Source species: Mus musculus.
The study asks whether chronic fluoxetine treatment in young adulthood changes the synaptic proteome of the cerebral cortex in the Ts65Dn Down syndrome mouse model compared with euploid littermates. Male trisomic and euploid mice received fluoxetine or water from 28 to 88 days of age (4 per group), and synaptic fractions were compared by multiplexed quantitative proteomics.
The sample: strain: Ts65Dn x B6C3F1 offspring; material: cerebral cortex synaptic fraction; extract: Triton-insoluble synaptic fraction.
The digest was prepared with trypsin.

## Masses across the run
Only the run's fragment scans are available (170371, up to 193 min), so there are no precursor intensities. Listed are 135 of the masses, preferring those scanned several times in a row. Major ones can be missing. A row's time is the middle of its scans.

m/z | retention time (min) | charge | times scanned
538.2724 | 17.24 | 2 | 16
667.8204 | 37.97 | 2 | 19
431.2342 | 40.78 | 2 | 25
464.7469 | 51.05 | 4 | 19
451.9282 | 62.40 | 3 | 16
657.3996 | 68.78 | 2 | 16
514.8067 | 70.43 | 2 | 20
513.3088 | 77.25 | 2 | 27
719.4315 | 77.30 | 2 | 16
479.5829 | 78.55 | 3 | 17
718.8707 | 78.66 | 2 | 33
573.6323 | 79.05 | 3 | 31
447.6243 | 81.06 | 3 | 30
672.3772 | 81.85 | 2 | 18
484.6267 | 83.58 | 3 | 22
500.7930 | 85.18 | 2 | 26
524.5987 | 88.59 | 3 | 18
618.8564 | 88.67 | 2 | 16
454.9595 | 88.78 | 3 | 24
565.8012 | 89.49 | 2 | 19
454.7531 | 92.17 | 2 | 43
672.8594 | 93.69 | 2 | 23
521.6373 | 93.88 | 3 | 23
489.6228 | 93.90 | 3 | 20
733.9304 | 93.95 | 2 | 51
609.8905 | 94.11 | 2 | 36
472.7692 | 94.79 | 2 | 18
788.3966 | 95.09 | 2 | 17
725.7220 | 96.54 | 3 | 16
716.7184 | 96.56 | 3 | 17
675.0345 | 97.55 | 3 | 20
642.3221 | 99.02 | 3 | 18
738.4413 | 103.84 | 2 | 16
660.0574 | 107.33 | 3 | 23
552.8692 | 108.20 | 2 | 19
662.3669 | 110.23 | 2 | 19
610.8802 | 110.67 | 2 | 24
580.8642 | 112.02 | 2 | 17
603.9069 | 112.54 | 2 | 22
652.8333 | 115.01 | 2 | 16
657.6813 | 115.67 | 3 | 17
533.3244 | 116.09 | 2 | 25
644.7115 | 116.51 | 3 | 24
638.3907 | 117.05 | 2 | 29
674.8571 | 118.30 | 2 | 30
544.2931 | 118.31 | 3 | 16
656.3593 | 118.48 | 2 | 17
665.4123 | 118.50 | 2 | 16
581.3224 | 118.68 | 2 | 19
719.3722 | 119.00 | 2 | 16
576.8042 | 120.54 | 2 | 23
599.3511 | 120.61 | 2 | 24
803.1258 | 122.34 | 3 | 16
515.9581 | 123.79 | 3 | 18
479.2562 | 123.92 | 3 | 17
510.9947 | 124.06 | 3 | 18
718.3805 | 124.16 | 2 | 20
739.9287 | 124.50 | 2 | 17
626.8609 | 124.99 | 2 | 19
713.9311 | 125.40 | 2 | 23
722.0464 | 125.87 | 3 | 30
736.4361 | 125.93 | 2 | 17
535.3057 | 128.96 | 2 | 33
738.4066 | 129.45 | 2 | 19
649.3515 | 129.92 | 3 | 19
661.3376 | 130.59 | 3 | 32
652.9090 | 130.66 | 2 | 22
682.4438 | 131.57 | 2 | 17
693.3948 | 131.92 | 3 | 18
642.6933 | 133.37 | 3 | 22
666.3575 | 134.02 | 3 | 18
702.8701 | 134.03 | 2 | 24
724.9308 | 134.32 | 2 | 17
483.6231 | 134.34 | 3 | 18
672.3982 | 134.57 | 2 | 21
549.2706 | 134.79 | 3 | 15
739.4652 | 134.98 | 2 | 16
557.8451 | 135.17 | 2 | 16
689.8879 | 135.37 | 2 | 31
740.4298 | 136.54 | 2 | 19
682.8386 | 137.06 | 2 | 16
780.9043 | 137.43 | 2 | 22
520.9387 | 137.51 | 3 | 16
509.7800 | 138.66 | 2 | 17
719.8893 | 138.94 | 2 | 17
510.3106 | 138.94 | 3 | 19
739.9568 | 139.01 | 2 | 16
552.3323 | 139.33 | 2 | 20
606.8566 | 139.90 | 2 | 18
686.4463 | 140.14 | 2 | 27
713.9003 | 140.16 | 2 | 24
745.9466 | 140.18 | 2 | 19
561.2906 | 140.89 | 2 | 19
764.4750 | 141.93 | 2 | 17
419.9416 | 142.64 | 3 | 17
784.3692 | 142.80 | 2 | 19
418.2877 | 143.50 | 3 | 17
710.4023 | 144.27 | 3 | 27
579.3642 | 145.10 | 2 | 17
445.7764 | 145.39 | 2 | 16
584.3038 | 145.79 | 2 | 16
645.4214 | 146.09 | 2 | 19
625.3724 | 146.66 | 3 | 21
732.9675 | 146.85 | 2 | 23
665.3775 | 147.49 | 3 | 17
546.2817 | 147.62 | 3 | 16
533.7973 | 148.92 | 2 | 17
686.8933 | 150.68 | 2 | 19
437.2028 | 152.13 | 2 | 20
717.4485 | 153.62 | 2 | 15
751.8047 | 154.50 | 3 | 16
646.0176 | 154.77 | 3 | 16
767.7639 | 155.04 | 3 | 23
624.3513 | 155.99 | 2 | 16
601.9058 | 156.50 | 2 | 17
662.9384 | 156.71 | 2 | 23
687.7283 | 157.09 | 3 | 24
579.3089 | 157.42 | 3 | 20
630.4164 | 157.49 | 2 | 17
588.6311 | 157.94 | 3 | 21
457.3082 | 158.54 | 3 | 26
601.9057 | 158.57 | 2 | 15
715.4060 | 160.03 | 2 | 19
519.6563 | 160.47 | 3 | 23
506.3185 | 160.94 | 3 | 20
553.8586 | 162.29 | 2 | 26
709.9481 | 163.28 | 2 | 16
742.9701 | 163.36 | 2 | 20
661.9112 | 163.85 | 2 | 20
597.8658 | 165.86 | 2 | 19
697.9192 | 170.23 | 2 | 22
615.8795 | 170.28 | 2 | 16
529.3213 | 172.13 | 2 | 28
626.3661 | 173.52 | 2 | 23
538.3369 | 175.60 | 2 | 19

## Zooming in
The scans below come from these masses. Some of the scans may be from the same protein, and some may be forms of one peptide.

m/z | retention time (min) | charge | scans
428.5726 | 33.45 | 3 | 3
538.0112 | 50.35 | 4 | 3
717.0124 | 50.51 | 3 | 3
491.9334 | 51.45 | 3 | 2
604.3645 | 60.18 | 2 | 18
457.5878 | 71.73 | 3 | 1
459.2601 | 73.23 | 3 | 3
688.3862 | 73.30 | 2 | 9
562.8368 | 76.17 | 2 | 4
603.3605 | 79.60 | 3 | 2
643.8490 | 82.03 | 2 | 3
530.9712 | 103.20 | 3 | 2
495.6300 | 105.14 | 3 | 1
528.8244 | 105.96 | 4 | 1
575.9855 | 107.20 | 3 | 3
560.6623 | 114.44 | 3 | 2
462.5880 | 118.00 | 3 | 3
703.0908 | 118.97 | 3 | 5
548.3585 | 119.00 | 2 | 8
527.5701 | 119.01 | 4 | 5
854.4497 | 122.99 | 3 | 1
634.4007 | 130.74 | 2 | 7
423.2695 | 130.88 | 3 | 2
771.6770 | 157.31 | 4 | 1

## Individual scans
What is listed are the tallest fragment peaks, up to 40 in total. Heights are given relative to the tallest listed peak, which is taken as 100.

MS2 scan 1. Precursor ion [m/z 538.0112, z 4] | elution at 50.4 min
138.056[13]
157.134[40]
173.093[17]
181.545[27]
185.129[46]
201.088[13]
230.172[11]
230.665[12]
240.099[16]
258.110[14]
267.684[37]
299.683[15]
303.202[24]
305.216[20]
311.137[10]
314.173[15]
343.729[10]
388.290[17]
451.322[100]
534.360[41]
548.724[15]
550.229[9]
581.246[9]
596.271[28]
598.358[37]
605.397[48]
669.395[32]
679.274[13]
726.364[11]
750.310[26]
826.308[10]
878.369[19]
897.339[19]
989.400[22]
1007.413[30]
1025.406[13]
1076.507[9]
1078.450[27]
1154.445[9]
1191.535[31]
Matched peaks:
y(1)	451.322
y(2)	598.358
y(2)^2+	299.683
y(3)	669.395
b(2)	185.129
b(3)	314.173
b(9)	1076.507
b(10)	1191.535
b(10)^2+	596.271
y(2)-CH4SO	534.360
y(2)-CH4SO^2+	267.684
y(3)-CH4SO	605.397
a(2)	157.134
RYDD internal	550.229
intact tag	305.216
Likeliest peptide: LAEQAERYDDMASAM(+15.99)K(+304.21)
P(correct): 90%
Alternative assignments: none
Protein: 14-3-3 protein eta (Ywhah, P68510)

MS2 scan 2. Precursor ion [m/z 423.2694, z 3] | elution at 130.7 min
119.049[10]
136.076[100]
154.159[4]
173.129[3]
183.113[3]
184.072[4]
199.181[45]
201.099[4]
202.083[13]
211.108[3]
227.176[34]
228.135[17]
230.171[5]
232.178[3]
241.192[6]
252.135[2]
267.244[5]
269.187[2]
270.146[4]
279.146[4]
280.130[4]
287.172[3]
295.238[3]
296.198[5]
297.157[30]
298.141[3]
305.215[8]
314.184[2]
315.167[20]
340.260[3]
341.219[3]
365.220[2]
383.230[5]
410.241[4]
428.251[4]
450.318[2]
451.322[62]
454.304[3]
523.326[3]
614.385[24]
Matched peaks:
y(1)	451.322
y(2)	614.385
b(2)	227.176
b(3)	340.260
b(4)	454.304
b(5)-H2O	523.326
a(2)	199.181
NS-H2O internal	184.072
NS internal	202.083
IN internal	228.135
INS-H2O internal	297.157
INS internal	315.167
IIN internal	341.219
IINS internal	428.251
Imm-Y	136.076
intact tag	305.215
Likeliest peptide: LIINSLYK(+304.21)
P(correct): 98%
Alternative assignments: none
Protein: Endoplasmin (Hsp90b1, P08113)

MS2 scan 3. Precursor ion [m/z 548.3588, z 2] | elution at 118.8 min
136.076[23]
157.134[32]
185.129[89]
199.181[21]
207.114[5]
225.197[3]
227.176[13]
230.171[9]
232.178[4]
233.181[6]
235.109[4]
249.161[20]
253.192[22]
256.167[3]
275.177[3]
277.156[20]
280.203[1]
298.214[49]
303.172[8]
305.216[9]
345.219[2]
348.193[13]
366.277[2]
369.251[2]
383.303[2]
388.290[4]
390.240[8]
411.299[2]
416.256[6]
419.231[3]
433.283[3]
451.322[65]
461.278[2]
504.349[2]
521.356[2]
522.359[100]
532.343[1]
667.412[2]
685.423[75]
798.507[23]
Matched peaks:
y(1)	451.322
y(2)	522.359
y(3)	685.423
y(4)	798.507
b(2)	185.129
b(3)	298.214
b(4)	411.299
y(2)-H2O	504.349
y(3)-H2O	667.412
b(3)-H2O	280.203
a(2)	157.134
a(4)	383.303
IL-CO internal	199.181
YA-CO internal	207.114
IL internal	227.176
YA internal	235.109
LY-CO internal	249.161
LY internal	277.156
LYA internal	348.193
ILY internal	390.240
AILY internal	461.278
Imm-Y	136.076
intact tag	305.216
Likeliest peptide: LAILYAK(+304.21)
P(correct): 98%
Alternative assignments: none
Protein: Hsc70-interacting protein (St13, Q99L47)

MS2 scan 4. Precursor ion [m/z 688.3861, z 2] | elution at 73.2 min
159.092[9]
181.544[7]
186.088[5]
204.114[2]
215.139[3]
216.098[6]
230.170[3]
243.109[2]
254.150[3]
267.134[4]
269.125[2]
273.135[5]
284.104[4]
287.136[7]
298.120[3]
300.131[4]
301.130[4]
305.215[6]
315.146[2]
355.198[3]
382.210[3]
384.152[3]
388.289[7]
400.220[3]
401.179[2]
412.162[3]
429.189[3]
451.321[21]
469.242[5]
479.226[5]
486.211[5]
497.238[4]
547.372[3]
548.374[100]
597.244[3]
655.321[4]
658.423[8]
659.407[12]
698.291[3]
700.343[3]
Matched peaks:
y(1)	451.321
y(2)	548.374
b(2)	215.139
b(5)	400.220
b(7)	700.343
y(3)-H2O	658.423
y(3)-NH3	659.407
b(3)-H2O	254.150
b(5)-H2O	382.210
b(6)-NH3	497.238
AN internal	186.088
TGG internal	216.098
GAN internal	243.109
NW-CO internal	273.135
TGGA internal	287.136
GGAN internal	300.131
NW internal	301.130
WQ internal	315.146
NWQ internal	429.189
Imm-W	159.092
intact tag	305.215
Likeliest peptide: LTGGANWQPK(+304.21)
P(correct): 99%
Alternative assignments: none
Protein: Clathrin coat assembly protein AP180 (Snap91, Q61548)

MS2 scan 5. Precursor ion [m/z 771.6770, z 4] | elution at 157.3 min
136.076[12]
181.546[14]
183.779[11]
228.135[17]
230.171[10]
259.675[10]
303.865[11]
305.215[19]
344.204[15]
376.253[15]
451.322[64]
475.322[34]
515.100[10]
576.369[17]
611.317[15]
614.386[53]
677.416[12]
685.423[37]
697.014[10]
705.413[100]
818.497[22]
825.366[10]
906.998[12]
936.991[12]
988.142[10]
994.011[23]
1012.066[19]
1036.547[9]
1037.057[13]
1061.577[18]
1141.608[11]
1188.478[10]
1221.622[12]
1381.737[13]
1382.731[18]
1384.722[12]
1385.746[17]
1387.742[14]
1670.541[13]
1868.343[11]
Matched peaks:
y(1)	451.322
y(2)	614.386
y(3)	685.423
y(13)^2+	906.998
y(15)^2+	1012.066
b(1)	376.253
b(2)	475.322
b(3)	576.369
b(4)	705.413
b(5)	818.497
b(7)	1061.577
b(14)^2+	936.991
b(15)^2+	994.011
b(8)-NH3	1141.608
a(4)	677.416
LN internal	228.135
Imm-Y	136.076
intact tag	305.215
Likeliest peptide: (+304.21)-AVTELNEPLSNEDRNLLSVAYK(+304.21)
P(correct): 99%
Alternative assignments: none
Protein: 14-3-3 protein eta (Ywhah, P68510)

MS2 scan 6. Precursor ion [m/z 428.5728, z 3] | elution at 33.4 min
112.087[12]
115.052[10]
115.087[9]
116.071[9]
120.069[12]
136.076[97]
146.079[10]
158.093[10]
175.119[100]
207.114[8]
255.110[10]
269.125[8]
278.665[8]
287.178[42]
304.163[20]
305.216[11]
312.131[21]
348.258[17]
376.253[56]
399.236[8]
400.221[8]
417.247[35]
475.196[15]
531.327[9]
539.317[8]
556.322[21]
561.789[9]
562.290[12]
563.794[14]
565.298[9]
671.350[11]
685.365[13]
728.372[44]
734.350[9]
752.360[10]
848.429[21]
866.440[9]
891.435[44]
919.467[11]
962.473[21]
Matched peaks:
y(1)	175.119
y(2)	304.163
y(3)	417.247
y(4)^2+	287.178
b(1)	376.253
b(2)	539.317
y(1)-NH3	158.093
y(3)-H2O	399.236
y(3)-NH3	400.221
y(4)-NH3	556.322
y(4)-NH3^2+	278.665
y(5)-NH3	671.350
y(6)-NH3	728.372
y(7)-NH3	891.435
a(1)	348.258
Imm-R-NH3	112.087
Imm-Y	136.076
intact tag	305.216
Likeliest peptide: (+304.21)-AYGDRIER
P(correct): 99%
Alternative assignments: none
Protein: Endoplasmin (Hsp90b1, P08113)

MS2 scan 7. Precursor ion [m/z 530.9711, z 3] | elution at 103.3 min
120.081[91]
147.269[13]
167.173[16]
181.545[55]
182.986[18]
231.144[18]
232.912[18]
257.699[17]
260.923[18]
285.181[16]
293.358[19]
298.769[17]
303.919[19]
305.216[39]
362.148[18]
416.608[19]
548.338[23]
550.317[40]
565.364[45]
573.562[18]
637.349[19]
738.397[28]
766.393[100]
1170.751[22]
Matched peaks:
y(2)	565.364
b(3)	550.317
b(4)	637.349
b(5)	766.393
y(2)-NH3	548.338
a(5)	738.397
Imm-F	120.081
intact tag	305.216
Likeliest peptide: (+304.21)-SGTSEFLNK(+304.21)
P(correct): 98%
Alternative assignments: none
Protein: Endoplasmin (Hsp90b1, P08113)

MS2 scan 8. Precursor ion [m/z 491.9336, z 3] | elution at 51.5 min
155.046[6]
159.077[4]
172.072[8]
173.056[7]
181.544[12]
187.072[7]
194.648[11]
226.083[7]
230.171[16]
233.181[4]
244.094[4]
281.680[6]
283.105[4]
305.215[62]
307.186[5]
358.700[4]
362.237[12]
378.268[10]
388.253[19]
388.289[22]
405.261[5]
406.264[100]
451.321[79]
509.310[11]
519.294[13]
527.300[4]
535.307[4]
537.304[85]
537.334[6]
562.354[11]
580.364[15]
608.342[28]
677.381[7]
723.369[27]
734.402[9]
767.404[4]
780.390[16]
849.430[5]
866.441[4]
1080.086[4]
Matched peaks:
y(1)	451.321
y(2)	580.364
b(1)	406.264
b(2)	537.304
b(3)	608.342
b(4)	723.369
b(5)	780.390
y(2)-H2O	562.354
y(2)-H2O^2+	281.680
y(3)-NH3	677.381
y(4)-NH3	734.402
y(5)-NH3	849.430
b(2)-H2O	519.294
a(1)	378.268
a(2)	509.310
AD-CO internal	159.077
GN internal	172.072
DG internal	173.056
AD internal	187.072
NE-H2O internal	226.083
NE internal	244.094
intact tag	305.215
Likeliest peptide: (+304.21)-TMADGNEK(+304.21)
P(correct): 99%
Alternative assignments: none
Protein: 14-3-3 protein eta (Ywhah, P68510)

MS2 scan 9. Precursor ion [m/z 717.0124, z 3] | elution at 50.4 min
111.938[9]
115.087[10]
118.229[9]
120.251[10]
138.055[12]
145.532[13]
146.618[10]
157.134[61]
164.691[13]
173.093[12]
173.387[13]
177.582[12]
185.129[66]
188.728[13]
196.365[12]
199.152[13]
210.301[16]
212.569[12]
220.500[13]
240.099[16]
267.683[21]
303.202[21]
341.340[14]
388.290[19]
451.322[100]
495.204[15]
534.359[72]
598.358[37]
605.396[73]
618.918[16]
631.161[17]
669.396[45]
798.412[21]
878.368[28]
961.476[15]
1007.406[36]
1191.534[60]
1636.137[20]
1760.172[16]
The same neutral mass as scan 1, in a different charge state and at about the same time. The peaks in common include scan 1's b(2), b(10), y(1), y(2) and y(3).
Matched peaks:
y(1)	451.322
y(2)	598.358
y(3)	669.396
b(2)	185.129
b(7)	798.412
b(8)	961.476
b(10)	1191.534
y(2)-CH4SO	534.359
y(3)-CH4SO	605.396
a(2)	157.134
Likeliest peptide: LAEQAERYDDMASAM(+15.99)K(+304.21)
P(correct): 90%
Alternative assignments: none
Protein: 14-3-3 protein eta (Ywhah, P68510)

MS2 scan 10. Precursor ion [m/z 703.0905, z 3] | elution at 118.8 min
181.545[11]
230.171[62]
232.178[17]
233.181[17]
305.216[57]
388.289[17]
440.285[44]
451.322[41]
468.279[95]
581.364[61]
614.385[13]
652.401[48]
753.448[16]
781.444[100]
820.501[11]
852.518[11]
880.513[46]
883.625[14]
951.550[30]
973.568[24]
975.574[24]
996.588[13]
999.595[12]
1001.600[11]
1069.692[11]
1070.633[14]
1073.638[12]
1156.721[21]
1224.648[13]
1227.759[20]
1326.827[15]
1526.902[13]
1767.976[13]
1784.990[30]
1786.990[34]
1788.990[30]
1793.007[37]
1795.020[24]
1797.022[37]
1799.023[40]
Matched peaks:
y(1)	451.322
y(2)	883.625
y(4)	1069.692
y(5)	1156.721
y(6)	1227.759
y(6)^2+	614.385
y(7)	1326.827
y(9)	1526.902
y(10)^2+	820.501
b(1)	468.279
b(2)	581.364
b(3)	652.401
b(4)	781.444
b(5)	880.513
b(6)	951.550
b(9)	1224.648
a(1)	440.285
a(4)	753.448
a(5)	852.518
intact tag	305.216
Likeliest peptide: (+304.21)-YLAEVASGEK(+304.21)K(+304.21)
P(correct): 99%
Alternative assignments: none
Protein: 14-3-3 protein eta (Ywhah, P68510)

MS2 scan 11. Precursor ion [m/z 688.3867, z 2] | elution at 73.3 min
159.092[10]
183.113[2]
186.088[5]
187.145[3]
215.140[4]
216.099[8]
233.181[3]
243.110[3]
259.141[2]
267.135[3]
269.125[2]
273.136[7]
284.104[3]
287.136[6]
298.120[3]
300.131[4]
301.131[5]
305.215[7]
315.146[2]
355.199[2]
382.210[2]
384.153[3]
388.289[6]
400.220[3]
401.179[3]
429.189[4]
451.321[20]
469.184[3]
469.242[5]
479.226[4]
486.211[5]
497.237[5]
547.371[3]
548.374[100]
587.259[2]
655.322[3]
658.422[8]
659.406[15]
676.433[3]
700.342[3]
The same precursor as scan 4 and at about the same time. The peaks in common include that scan's b(2), b(5), b(7), y(1) and y(2).
Matched peaks:
y(1)	451.321
y(2)	548.374
y(3)	676.433
b(2)	215.140
b(5)	400.220
b(7)	700.342
y(3)-H2O	658.422
y(3)-NH3	659.406
b(5)-H2O	382.210
b(6)-NH3	497.237
a(2)	187.145
AN internal	186.088
TGG internal	216.099
GAN internal	243.110
NW-CO internal	273.136
TGGA internal	287.136
GGAN internal	300.131
NW internal	301.131
WQ internal	315.146
NWQ internal	429.189
Imm-W	159.092
intact tag	305.215
Likeliest peptide: LTGGANWQPK(+304.21)
P(correct): 99%
Alternative assignments: none
Protein: Clathrin coat assembly protein AP180 (Snap91, Q61548)

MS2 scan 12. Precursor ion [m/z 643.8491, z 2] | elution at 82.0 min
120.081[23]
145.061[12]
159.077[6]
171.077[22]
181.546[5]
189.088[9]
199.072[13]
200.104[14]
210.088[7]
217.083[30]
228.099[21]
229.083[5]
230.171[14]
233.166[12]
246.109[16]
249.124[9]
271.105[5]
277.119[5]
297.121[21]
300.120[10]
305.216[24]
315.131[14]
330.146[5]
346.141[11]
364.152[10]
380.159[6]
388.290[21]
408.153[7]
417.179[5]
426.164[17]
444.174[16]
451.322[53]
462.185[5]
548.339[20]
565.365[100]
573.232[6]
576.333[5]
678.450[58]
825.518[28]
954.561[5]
Against scan 7, this peptide measures about 304.21 Da lighter. The peaks in common include scan 7's y(2). Moved by the same mass: that scan's b(3) to 246.109, b(5) to 462.185.
Matched peaks:
y(1)	451.322
y(2)	565.365
y(3)	678.450
y(4)	825.518
y(5)	954.561
b(2)	145.061
b(3)	246.109
b(5)	462.185
y(2)-NH3	548.339
b(3)-H2O	228.099
b(4)-H2O	315.131
b(5)-H2O	444.174
GT internal	159.077
TS-H2O internal	171.077
TS internal	189.088
SE-H2O internal	199.072
SE internal	217.083
EF-CO internal	249.124
EF internal	277.119
SEF-H2O internal	346.141
SEF internal	364.152
Imm-F	120.081
intact tag	305.216
Likeliest peptide: SGTSEFLNK(+304.21)
P(correct): 99%
Alternative assignments: none
Protein: Endoplasmin (Hsp90b1, P08113)

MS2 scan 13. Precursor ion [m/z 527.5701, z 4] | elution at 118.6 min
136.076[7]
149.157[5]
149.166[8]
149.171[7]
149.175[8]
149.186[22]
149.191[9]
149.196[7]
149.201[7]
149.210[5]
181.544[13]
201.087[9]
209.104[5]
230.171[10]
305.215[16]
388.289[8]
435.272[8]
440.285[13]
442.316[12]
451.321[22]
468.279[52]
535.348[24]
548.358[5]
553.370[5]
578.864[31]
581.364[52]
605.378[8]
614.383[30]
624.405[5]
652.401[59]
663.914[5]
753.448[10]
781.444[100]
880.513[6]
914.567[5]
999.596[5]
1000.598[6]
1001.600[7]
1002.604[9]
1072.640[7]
The same neutral mass as scan 10, in a different charge state and at about the same time. Recurring here: that scan's b(1), b(2), b(3), b(4), b(5), y(1) and y(6)^2+.
Matched peaks:
y(1)	451.321
y(2)^2+	442.316
y(4)^2+	535.348
y(5)^2+	578.864
y(6)^2+	614.383
y(7)^2+	663.914
b(1)	468.279
b(2)	581.364
b(3)	652.401
b(4)	781.444
b(5)	880.513
y(6)-H2O^2+	605.378
a(1)	440.285
a(2)	553.370
a(3)	624.405
a(4)	753.448
AE internal	201.087
Imm-Y	136.076
intact tag	305.215
Likeliest peptide: (+304.21)-YLAEVASGEK(+304.21)K(+304.21)
P(correct): 99%
Alternative assignments: none
Protein: 14-3-3 protein eta (Ywhah, P68510)

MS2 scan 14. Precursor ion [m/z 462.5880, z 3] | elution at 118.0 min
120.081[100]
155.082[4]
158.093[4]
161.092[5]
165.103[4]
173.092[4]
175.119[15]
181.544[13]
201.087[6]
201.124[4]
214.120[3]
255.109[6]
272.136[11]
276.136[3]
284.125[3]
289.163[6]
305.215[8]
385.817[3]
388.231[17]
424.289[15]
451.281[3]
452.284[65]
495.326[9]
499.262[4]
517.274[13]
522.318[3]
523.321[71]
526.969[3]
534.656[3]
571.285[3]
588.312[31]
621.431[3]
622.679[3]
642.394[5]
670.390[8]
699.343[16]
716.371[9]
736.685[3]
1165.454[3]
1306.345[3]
Matched peaks:
y(1)	175.119
y(2)	289.163
y(3)	388.231
y(4)	517.274
y(5)	588.312
y(6)	716.371
b(1)	452.284
b(2)	523.321
b(3)	670.390
y(1)-NH3	158.093
y(2)-NH3	272.136
y(4)-H2O	499.262
y(5)-NH3	571.285
y(6)-NH3	699.343
a(1)	424.289
a(2)	495.326
a(3)	642.394
AE-CO internal	173.092
AE internal	201.087
VN internal	214.120
FQ internal	276.136
Imm-F	120.081
intact tag	305.215
Likeliest peptide: (+304.21)-FAFQAEVNR
P(correct): 99%
Alternative assignments: none
Protein: Endoplasmin (Hsp90b1, P08113)

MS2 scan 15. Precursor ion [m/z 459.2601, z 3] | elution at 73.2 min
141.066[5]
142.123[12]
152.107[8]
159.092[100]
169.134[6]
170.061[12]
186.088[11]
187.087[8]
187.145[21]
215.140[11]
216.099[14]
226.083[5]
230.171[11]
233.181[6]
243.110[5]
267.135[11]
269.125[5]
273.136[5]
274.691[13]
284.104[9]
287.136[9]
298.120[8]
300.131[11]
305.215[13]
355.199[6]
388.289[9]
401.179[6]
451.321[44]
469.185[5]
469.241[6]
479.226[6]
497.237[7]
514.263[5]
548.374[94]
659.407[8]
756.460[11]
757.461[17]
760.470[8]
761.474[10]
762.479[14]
The same neutral mass as scan 11, at another charge and at about the same time. Recurring here: that scan's b(2), y(1) and y(2).
Matched peaks:
y(1)	451.321
y(2)	548.374
y(2)^2+	274.691
b(2)	215.140
b(6)	514.263
y(3)-NH3	659.407
b(6)-NH3	497.237
a(2)	187.145
AN internal	186.088
TGG internal	216.099
GAN internal	243.110
TGGA internal	287.136
GGAN internal	300.131
Imm-W	159.092
intact tag	305.215
Likeliest peptide: LTGGANWQPK(+304.21)
P(correct): 65%
Alternative assignments: none
Protein: Clathrin coat assembly protein AP180 (Snap91, Q61548), if the peptide is right

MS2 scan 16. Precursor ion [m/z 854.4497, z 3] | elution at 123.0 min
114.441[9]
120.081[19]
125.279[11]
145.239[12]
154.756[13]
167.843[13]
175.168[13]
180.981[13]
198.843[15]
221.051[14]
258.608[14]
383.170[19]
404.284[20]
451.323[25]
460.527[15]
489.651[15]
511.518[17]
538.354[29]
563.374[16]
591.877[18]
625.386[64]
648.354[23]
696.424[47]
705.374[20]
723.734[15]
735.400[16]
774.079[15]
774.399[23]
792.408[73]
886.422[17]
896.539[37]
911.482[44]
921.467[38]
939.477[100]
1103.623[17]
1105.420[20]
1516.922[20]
Matched peaks:
y(1)	451.323
y(2)	538.354
y(3)	625.386
y(4)	696.424
y(6)	896.539
b(1)	404.284
b(3)	648.354
b(4)	705.374
b(5)	792.408
b(6)	939.477
b(5)-H2O	774.399
b(6)-H2O	921.467
a(6)	911.482
PGGGN internal	383.170
Imm-F	120.081
Likeliest peptide: (+304.21)-VEDGSFPGGGNTGSVSLASSK(+304.21)
P(correct): 99%
Alternative assignments: none
Protein: Protein enabled homolog (Enah, Q03173)

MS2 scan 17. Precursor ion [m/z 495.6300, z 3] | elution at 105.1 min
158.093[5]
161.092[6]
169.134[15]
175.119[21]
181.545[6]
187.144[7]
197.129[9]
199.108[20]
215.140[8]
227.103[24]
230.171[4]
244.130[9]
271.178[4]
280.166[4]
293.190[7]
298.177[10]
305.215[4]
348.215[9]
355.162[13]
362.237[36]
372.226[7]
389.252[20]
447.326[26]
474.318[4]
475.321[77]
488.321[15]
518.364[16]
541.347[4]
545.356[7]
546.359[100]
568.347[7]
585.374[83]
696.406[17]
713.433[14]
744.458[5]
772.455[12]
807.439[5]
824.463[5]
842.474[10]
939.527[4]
Matched peaks:
y(1)	175.119
y(3)	389.252
y(4)	488.321
y(5)	585.374
y(5)^2+	293.190
y(6)	713.433
y(7)	842.474
y(8)	939.527
b(1)	362.237
b(2)	475.321
b(3)	546.359
b(5)	772.455
y(1)-NH3	158.093
y(2)-NH3	271.178
y(3)-NH3	372.226
y(5)-NH3	568.347
y(6)-NH3	696.406
y(6)-H2O^2+	348.215
y(7)-H2O	824.463
a(2)	447.326
a(3)	518.364
a(5)	744.458
PV-CO internal	169.134
TL-CO internal	187.144
PV internal	197.129
PE-CO internal	199.108
TL internal	215.140
PE internal	227.103
PVT-H2O internal	280.166
PVT internal	298.177
PEQ internal	355.162
intact tag	305.215
Likeliest peptide: (+304.21)-GLAPEQPVTLR
P(correct): 99%
Alternative assignments: none
Protein: Acyl-coenzyme A thioesterase 1 (Acot1, O55137) (or a close relative)

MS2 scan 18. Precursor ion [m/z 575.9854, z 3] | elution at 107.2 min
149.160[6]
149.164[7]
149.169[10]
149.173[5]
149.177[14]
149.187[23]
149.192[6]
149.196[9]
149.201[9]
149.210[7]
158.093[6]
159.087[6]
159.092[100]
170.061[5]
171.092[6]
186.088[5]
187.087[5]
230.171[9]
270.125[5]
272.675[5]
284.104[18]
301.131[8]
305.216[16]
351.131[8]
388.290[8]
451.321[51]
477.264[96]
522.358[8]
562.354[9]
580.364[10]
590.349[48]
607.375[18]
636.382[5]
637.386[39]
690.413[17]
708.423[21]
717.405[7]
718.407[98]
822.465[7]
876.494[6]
Matched peaks:
y(1)	451.321
y(2)	580.364
y(3)	637.386
y(4)	708.423
y(5)	822.465
b(2)	477.264
b(3)	590.349
b(4)	718.407
y(4)-H2O	690.413
a(3)	562.354
NA-CO internal	158.093
NA internal	186.088
WN internal	301.131
Imm-W	159.092
intact tag	305.216
Likeliest peptide: (+304.21)-GDLQWNAGEK(+304.21)
P(correct): 99%
Alternative assignments: none
Protein: Clathrin coat assembly protein AP180 (Snap91, Q61548)

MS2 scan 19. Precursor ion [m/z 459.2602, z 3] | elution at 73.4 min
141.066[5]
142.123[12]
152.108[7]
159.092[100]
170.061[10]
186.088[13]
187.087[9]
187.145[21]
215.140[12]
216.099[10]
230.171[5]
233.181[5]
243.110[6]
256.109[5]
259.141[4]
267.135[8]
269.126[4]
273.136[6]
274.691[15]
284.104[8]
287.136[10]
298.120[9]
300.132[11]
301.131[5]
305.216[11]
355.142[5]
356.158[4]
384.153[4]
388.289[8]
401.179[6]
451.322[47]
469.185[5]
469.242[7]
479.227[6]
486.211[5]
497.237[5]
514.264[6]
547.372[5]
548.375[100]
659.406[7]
Same neutral mass as scan 11, at another charge and at about the same time. Shared peaks include that scan's b(2), y(1) and y(2).
Matched peaks:
y(1)	451.322
y(2)	548.375
y(2)^2+	274.691
b(2)	215.140
b(6)	514.264
y(3)-NH3	659.406
b(6)-NH3	497.237
a(2)	187.145
AN internal	186.088
TGG internal	216.099
GAN internal	243.110
NW-CO internal	273.136
TGGA internal	287.136
GGAN internal	300.132
NW internal	301.131
Imm-W	159.092
intact tag	305.216
Likeliest peptide: LTGGANWQPK(+304.21)
P(correct): 60%
Alternative assignments: none
Protein: Clathrin coat assembly protein AP180 (Snap91, Q61548), if the peptide is right

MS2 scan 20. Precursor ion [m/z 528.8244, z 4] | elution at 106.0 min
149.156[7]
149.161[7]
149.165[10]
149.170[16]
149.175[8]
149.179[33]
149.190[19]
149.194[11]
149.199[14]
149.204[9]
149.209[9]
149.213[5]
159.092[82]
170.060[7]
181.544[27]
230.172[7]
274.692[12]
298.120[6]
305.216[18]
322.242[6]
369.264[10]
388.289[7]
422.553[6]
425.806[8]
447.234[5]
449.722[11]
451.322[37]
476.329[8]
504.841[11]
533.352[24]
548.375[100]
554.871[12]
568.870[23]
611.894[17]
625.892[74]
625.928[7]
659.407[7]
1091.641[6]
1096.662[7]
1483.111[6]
Matched peaks:
y(1)	451.322
y(2)	548.375
y(2)^2+	274.692
b(1)^2+	369.264
b(2)^2+	425.806
b(3)^2+	476.329
b(4)^2+	504.841
b(5)^2+	533.352
b(6)^2+	568.870
b(7)^2+	625.892
y(3)-NH3	659.407
Imm-W	159.092
intact tag	305.216
Likeliest peptide: (+304.21)-K(+304.21)LTGGANWQPK(+304.21)
P(correct): 99%
Alternative assignments: none
Protein: Clathrin coat assembly protein AP180 (Snap91, Q61548)

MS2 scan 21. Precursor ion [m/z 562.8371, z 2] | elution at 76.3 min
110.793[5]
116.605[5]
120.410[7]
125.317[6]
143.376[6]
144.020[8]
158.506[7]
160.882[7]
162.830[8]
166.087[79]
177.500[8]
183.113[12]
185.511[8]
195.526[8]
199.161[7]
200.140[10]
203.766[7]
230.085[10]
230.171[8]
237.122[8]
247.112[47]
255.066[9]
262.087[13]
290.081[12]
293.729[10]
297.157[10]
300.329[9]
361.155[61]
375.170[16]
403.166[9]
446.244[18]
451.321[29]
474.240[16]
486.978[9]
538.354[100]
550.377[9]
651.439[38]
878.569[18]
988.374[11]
Matched peaks:
y(1)	451.321
y(2)	538.354
y(3)	651.439
y(5)	878.569
b(2)	247.112
b(3)	361.155
b(4)	474.240
b(2)-CH4SO	183.113
b(3)-CH4SO	297.157
a(4)	446.244
M(+15.99)N internal	262.087
M(+15.99)NL internal	375.170
Likeliest peptide: VM(+15.99)NLISK(+304.21)
P(correct): 99%
Alternative assignments: none
Protein: Hsc70-interacting protein (St13, Q99L47)

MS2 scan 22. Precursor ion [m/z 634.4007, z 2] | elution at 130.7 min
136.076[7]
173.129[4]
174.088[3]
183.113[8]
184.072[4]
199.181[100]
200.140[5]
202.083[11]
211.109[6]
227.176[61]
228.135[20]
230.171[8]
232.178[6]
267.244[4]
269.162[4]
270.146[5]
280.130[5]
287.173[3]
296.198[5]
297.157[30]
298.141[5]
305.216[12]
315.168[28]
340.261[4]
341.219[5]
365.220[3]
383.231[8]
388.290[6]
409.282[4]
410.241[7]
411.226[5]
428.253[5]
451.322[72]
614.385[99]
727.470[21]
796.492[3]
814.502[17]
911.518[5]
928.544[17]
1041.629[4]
Same neutral mass as scan 2, at another charge and at about the same time. Recurring here: that scan's b(2), b(3), y(1) and y(2).
Matched peaks:
y(1)	451.322
y(2)	614.385
y(3)	727.470
y(4)	814.502
y(5)	928.544
y(6)	1041.629
b(2)	227.176
b(3)	340.261
y(4)-H2O	796.492
y(5)-NH3	911.518
a(2)	199.181
NS-CO internal	174.088
NS-H2O internal	184.072
IN-CO internal	200.140
NS internal	202.083
IN internal	228.135
INS-H2O internal	297.157
INS internal	315.168
IIN internal	341.219
IINS internal	428.253
Imm-Y	136.076
intact tag	305.216
Likeliest peptide: LIINSLYK(+304.21)
P(correct): 99%
Alternative assignments: none
Protein: Endoplasmin (Hsp90b1, P08113)

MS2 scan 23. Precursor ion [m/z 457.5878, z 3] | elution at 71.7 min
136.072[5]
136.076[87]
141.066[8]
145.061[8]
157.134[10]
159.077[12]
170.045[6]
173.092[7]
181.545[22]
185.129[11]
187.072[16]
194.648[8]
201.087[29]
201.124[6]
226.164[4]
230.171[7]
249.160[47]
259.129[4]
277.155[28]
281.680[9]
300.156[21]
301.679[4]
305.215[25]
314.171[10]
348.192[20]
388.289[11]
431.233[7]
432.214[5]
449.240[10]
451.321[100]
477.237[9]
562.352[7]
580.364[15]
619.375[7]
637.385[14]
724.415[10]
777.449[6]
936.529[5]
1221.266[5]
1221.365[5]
Matched peaks:
y(1)	451.321
y(1)^2+	226.164
y(2)	580.364
y(3)	637.385
y(4)	724.415
b(2)	277.155
b(3)	348.192
b(4)	477.237
y(2)-H2O	562.352
y(2)-H2O^2+	281.680
y(3)-H2O	619.375
y(5)-H2O	777.449
a(2)	249.160
a(4)	449.240
AS-H2O internal	141.066
SG internal	145.061
LA-CO internal	157.134
AS internal	159.077
AE-CO internal	173.092
LA internal	185.129
GE internal	187.072
AE internal	201.087
AEV internal	300.156
LAE internal	314.171
Imm-Y	136.076
intact tag	305.215
Likeliest peptide: YLAEVASGEK(+304.21)
P(correct): 99%
Alternative assignments: none
Protein: 14-3-3 protein eta (Ywhah, P68510)

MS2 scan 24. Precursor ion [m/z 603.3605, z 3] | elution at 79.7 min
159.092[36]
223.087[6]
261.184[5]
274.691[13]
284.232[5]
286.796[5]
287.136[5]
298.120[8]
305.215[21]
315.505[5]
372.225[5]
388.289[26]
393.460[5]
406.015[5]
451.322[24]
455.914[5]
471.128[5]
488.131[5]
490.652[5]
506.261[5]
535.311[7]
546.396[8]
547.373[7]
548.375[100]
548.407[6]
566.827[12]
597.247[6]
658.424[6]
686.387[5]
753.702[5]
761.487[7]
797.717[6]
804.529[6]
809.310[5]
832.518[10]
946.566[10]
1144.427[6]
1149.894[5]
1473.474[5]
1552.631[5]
Relative to scan 20, this peptide measures about 304.21 Da lighter. The peaks in common include scan 20's y(1), y(2) and y(2)^2+.
Matched peaks:
y(1)	451.322
y(2)	548.375
y(2)^2+	274.691
b(2)	546.396
b(5)	761.487
b(6)	832.518
b(7)	946.566
b(8)^2+	566.827
y(3)-H2O	658.424
a(6)	804.529
TGGA internal	287.136
Imm-W	159.092
intact tag	305.215
Likeliest peptide: K(+304.21)LTGGANWQPK(+304.21)
P(correct): 90%
Alternative assignments: (+304.21)-KLTGGANWQPK(+304.21) (5%)
The fragments leave the site open.
Protein: Clathrin coat assembly protein AP180 (Snap91, Q61548)

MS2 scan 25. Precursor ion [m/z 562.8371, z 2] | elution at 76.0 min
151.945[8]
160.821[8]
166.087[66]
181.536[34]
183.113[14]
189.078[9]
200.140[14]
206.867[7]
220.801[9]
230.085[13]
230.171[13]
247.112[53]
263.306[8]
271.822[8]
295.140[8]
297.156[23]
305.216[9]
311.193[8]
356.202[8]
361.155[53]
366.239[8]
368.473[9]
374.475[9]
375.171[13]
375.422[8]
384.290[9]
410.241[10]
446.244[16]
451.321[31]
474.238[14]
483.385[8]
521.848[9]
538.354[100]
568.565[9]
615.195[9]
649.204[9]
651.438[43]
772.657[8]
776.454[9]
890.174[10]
Same precursor as scan 21 and at about the same time. The peaks in common include scan 21's b(2), b(3), b(4), y(1), y(2) and y(3).
Matched peaks:
y(1)	451.321
y(2)	538.354
y(3)	651.438
b(2)	247.112
b(3)	361.155
b(4)	474.238
b(2)-CH4SO	183.113
b(3)-CH4SO	297.156
b(4)-CH4SO	410.241
a(4)	446.244
M(+15.99)NL internal	375.171
intact tag	305.216
Likeliest peptide: VM(+15.99)NLISK(+304.21)
P(correct): 99%
Alternative assignments: none
Protein: Hsc70-interacting protein (St13, Q99L47)

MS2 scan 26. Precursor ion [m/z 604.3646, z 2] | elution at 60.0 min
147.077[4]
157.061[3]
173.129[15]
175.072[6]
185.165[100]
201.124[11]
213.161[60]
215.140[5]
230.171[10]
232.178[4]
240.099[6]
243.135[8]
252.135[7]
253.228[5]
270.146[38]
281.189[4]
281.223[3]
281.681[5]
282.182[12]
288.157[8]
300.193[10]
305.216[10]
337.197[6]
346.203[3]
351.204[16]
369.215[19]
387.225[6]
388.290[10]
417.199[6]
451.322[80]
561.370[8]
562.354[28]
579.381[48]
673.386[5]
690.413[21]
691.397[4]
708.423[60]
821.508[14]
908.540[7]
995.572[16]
Matched peaks:
y(1)	451.322
y(2)	579.381
y(3)	708.423
y(4)	821.508
y(5)	908.540
y(6)	995.572
b(2)	213.161
b(3)	300.193
b(4)	387.225
y(2)-H2O	561.370
y(2)-NH3	562.354
y(3)-H2O	690.413
y(3)-NH3	691.397
b(3)-H2O	282.182
b(4)-H2O	369.215
a(2)	185.165
SS-CO internal	147.077
SS-H2O internal	157.061
IS-CO internal	173.129
SS internal	175.072
IS internal	201.124
IE-CO internal	215.140
IE internal	243.135
ISS-H2O internal	270.146
ISS internal	288.157
SSIE internal	417.199
intact tag	305.216
Likeliest peptide: VISSIEQK(+304.21)
P(correct): 98%
Alternative assignments: none
Protein: 14-3-3 protein eta (Ywhah, P68510) (or a close relative)

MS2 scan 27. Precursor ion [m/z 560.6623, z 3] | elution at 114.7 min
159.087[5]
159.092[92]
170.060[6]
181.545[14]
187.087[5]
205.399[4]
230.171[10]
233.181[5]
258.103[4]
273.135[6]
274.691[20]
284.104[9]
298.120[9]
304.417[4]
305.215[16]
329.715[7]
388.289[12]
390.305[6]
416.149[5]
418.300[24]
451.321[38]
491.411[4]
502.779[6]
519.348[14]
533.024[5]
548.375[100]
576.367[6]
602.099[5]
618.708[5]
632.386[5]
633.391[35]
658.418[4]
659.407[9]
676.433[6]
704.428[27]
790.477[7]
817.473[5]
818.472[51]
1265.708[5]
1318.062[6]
Compared with scan 11, this peptide measures about 304.21 Da heavier. Recurring here: scan 11's y(1), y(2) and y(3). Moved by the same mass: scan 11's b(2) to 519.348, b(5) to 704.428.
Matched peaks:
y(1)	451.321
y(2)	548.375
y(2)^2+	274.691
y(3)	676.433
b(1)	418.300
b(2)	519.348
b(3)	576.367
b(4)	633.391
b(5)	704.428
b(6)	818.472
y(3)-H2O	658.418
y(3)-NH3	659.407
a(1)	390.305
a(6)	790.477
Imm-W	159.092
intact tag	305.215
Likeliest peptide: (+304.21)-LTGGANWQPK(+304.21)
P(correct): 99%
Alternative assignments: none
Protein: Clathrin coat assembly protein AP180 (Snap91, Q61548)

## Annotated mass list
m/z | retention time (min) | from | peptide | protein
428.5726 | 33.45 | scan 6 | (+304.21)-AYGDRIER | Hsp90b1
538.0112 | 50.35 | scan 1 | LAEQAERYDDMASAM(+15.99)K(+304.21) | Ywhah
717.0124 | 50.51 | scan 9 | LAEQAERYDDMASAM(+15.99)K(+304.21) | Ywhah
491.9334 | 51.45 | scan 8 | (+304.21)-TMADGNEK(+304.21) | Ywhah
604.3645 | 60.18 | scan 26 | VISSIEQK(+304.21) | Ywhah (or a close relative)
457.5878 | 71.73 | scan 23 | YLAEVASGEK(+304.21) | Ywhah
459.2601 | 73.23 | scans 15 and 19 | LTGGANWQPK(+304.21) (uncertain) | Snap91, if the peptide is right
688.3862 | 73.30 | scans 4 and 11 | LTGGANWQPK(+304.21) | Snap91
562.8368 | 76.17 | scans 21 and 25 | VM(+15.99)NLISK(+304.21) | St13
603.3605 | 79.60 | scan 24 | K(+304.21)LTGGANWQPK(+304.21) (site uncertain) | Snap91
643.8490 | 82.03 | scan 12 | SGTSEFLNK(+304.21) | Hsp90b1
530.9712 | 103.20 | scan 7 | (+304.21)-SGTSEFLNK(+304.21) | Hsp90b1
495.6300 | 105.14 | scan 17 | (+304.21)-GLAPEQPVTLR | Acot1 (or a close relative)
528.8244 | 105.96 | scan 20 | (+304.21)-K(+304.21)LTGGANWQPK(+304.21) | Snap91
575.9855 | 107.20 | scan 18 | (+304.21)-GDLQWNAGEK(+304.21) | Snap91
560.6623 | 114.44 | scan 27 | (+304.21)-LTGGANWQPK(+304.21) | Snap91
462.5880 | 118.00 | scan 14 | (+304.21)-FAFQAEVNR | Hsp90b1
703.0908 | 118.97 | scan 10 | (+304.21)-YLAEVASGEK(+304.21)K(+304.21) | Ywhah
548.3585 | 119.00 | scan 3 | LAILYAK(+304.21) | St13
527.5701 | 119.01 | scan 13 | (+304.21)-YLAEVASGEK(+304.21)K(+304.21) | Ywhah
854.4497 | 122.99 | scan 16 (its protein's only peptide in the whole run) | (+304.21)-VEDGSFPGGGNTGSVSLASSK(+304.21) | Enah (rests on one peptide)
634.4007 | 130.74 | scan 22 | LIINSLYK(+304.21) | Hsp90b1
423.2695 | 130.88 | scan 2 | LIINSLYK(+304.21) | Hsp90b1
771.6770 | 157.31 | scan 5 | (+304.21)-AVTELNEPLSNEDRNLLSVAYK(+304.21) | Ywhah

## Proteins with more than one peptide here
- Scans 1, 5, 8, 9, 10, 13, 23 and 26: 6 peptides of 14-3-3 protein eta (Ywhah, P68510). These scans cover residues 13-50, 62-77 and 133-143 of its 246 residues. 1 of the peptides could also come from a close relative.
- Scans 2, 6, 7, 12, 14 and 22: 4 peptides of Endoplasmin (Hsp90b1, P08113). These scans cover residues 76-84, 88-95, 169-177 and 734-741 of its 802 residues.
- Scans 3, 21 and 25: 2 peptides of Hsc70-interacting protein (St13, Q99L47). These scans cover residues 146-152 and 356-362 of its 371 residues.
- Scans 4, 11, 18, 20, 24 and 27: 3 peptides of Clathrin coat assembly protein AP180 (Snap91, Q61548). These scans cover residues 776-796 of its 901 residues. Scans 15 and 19 may belong here too.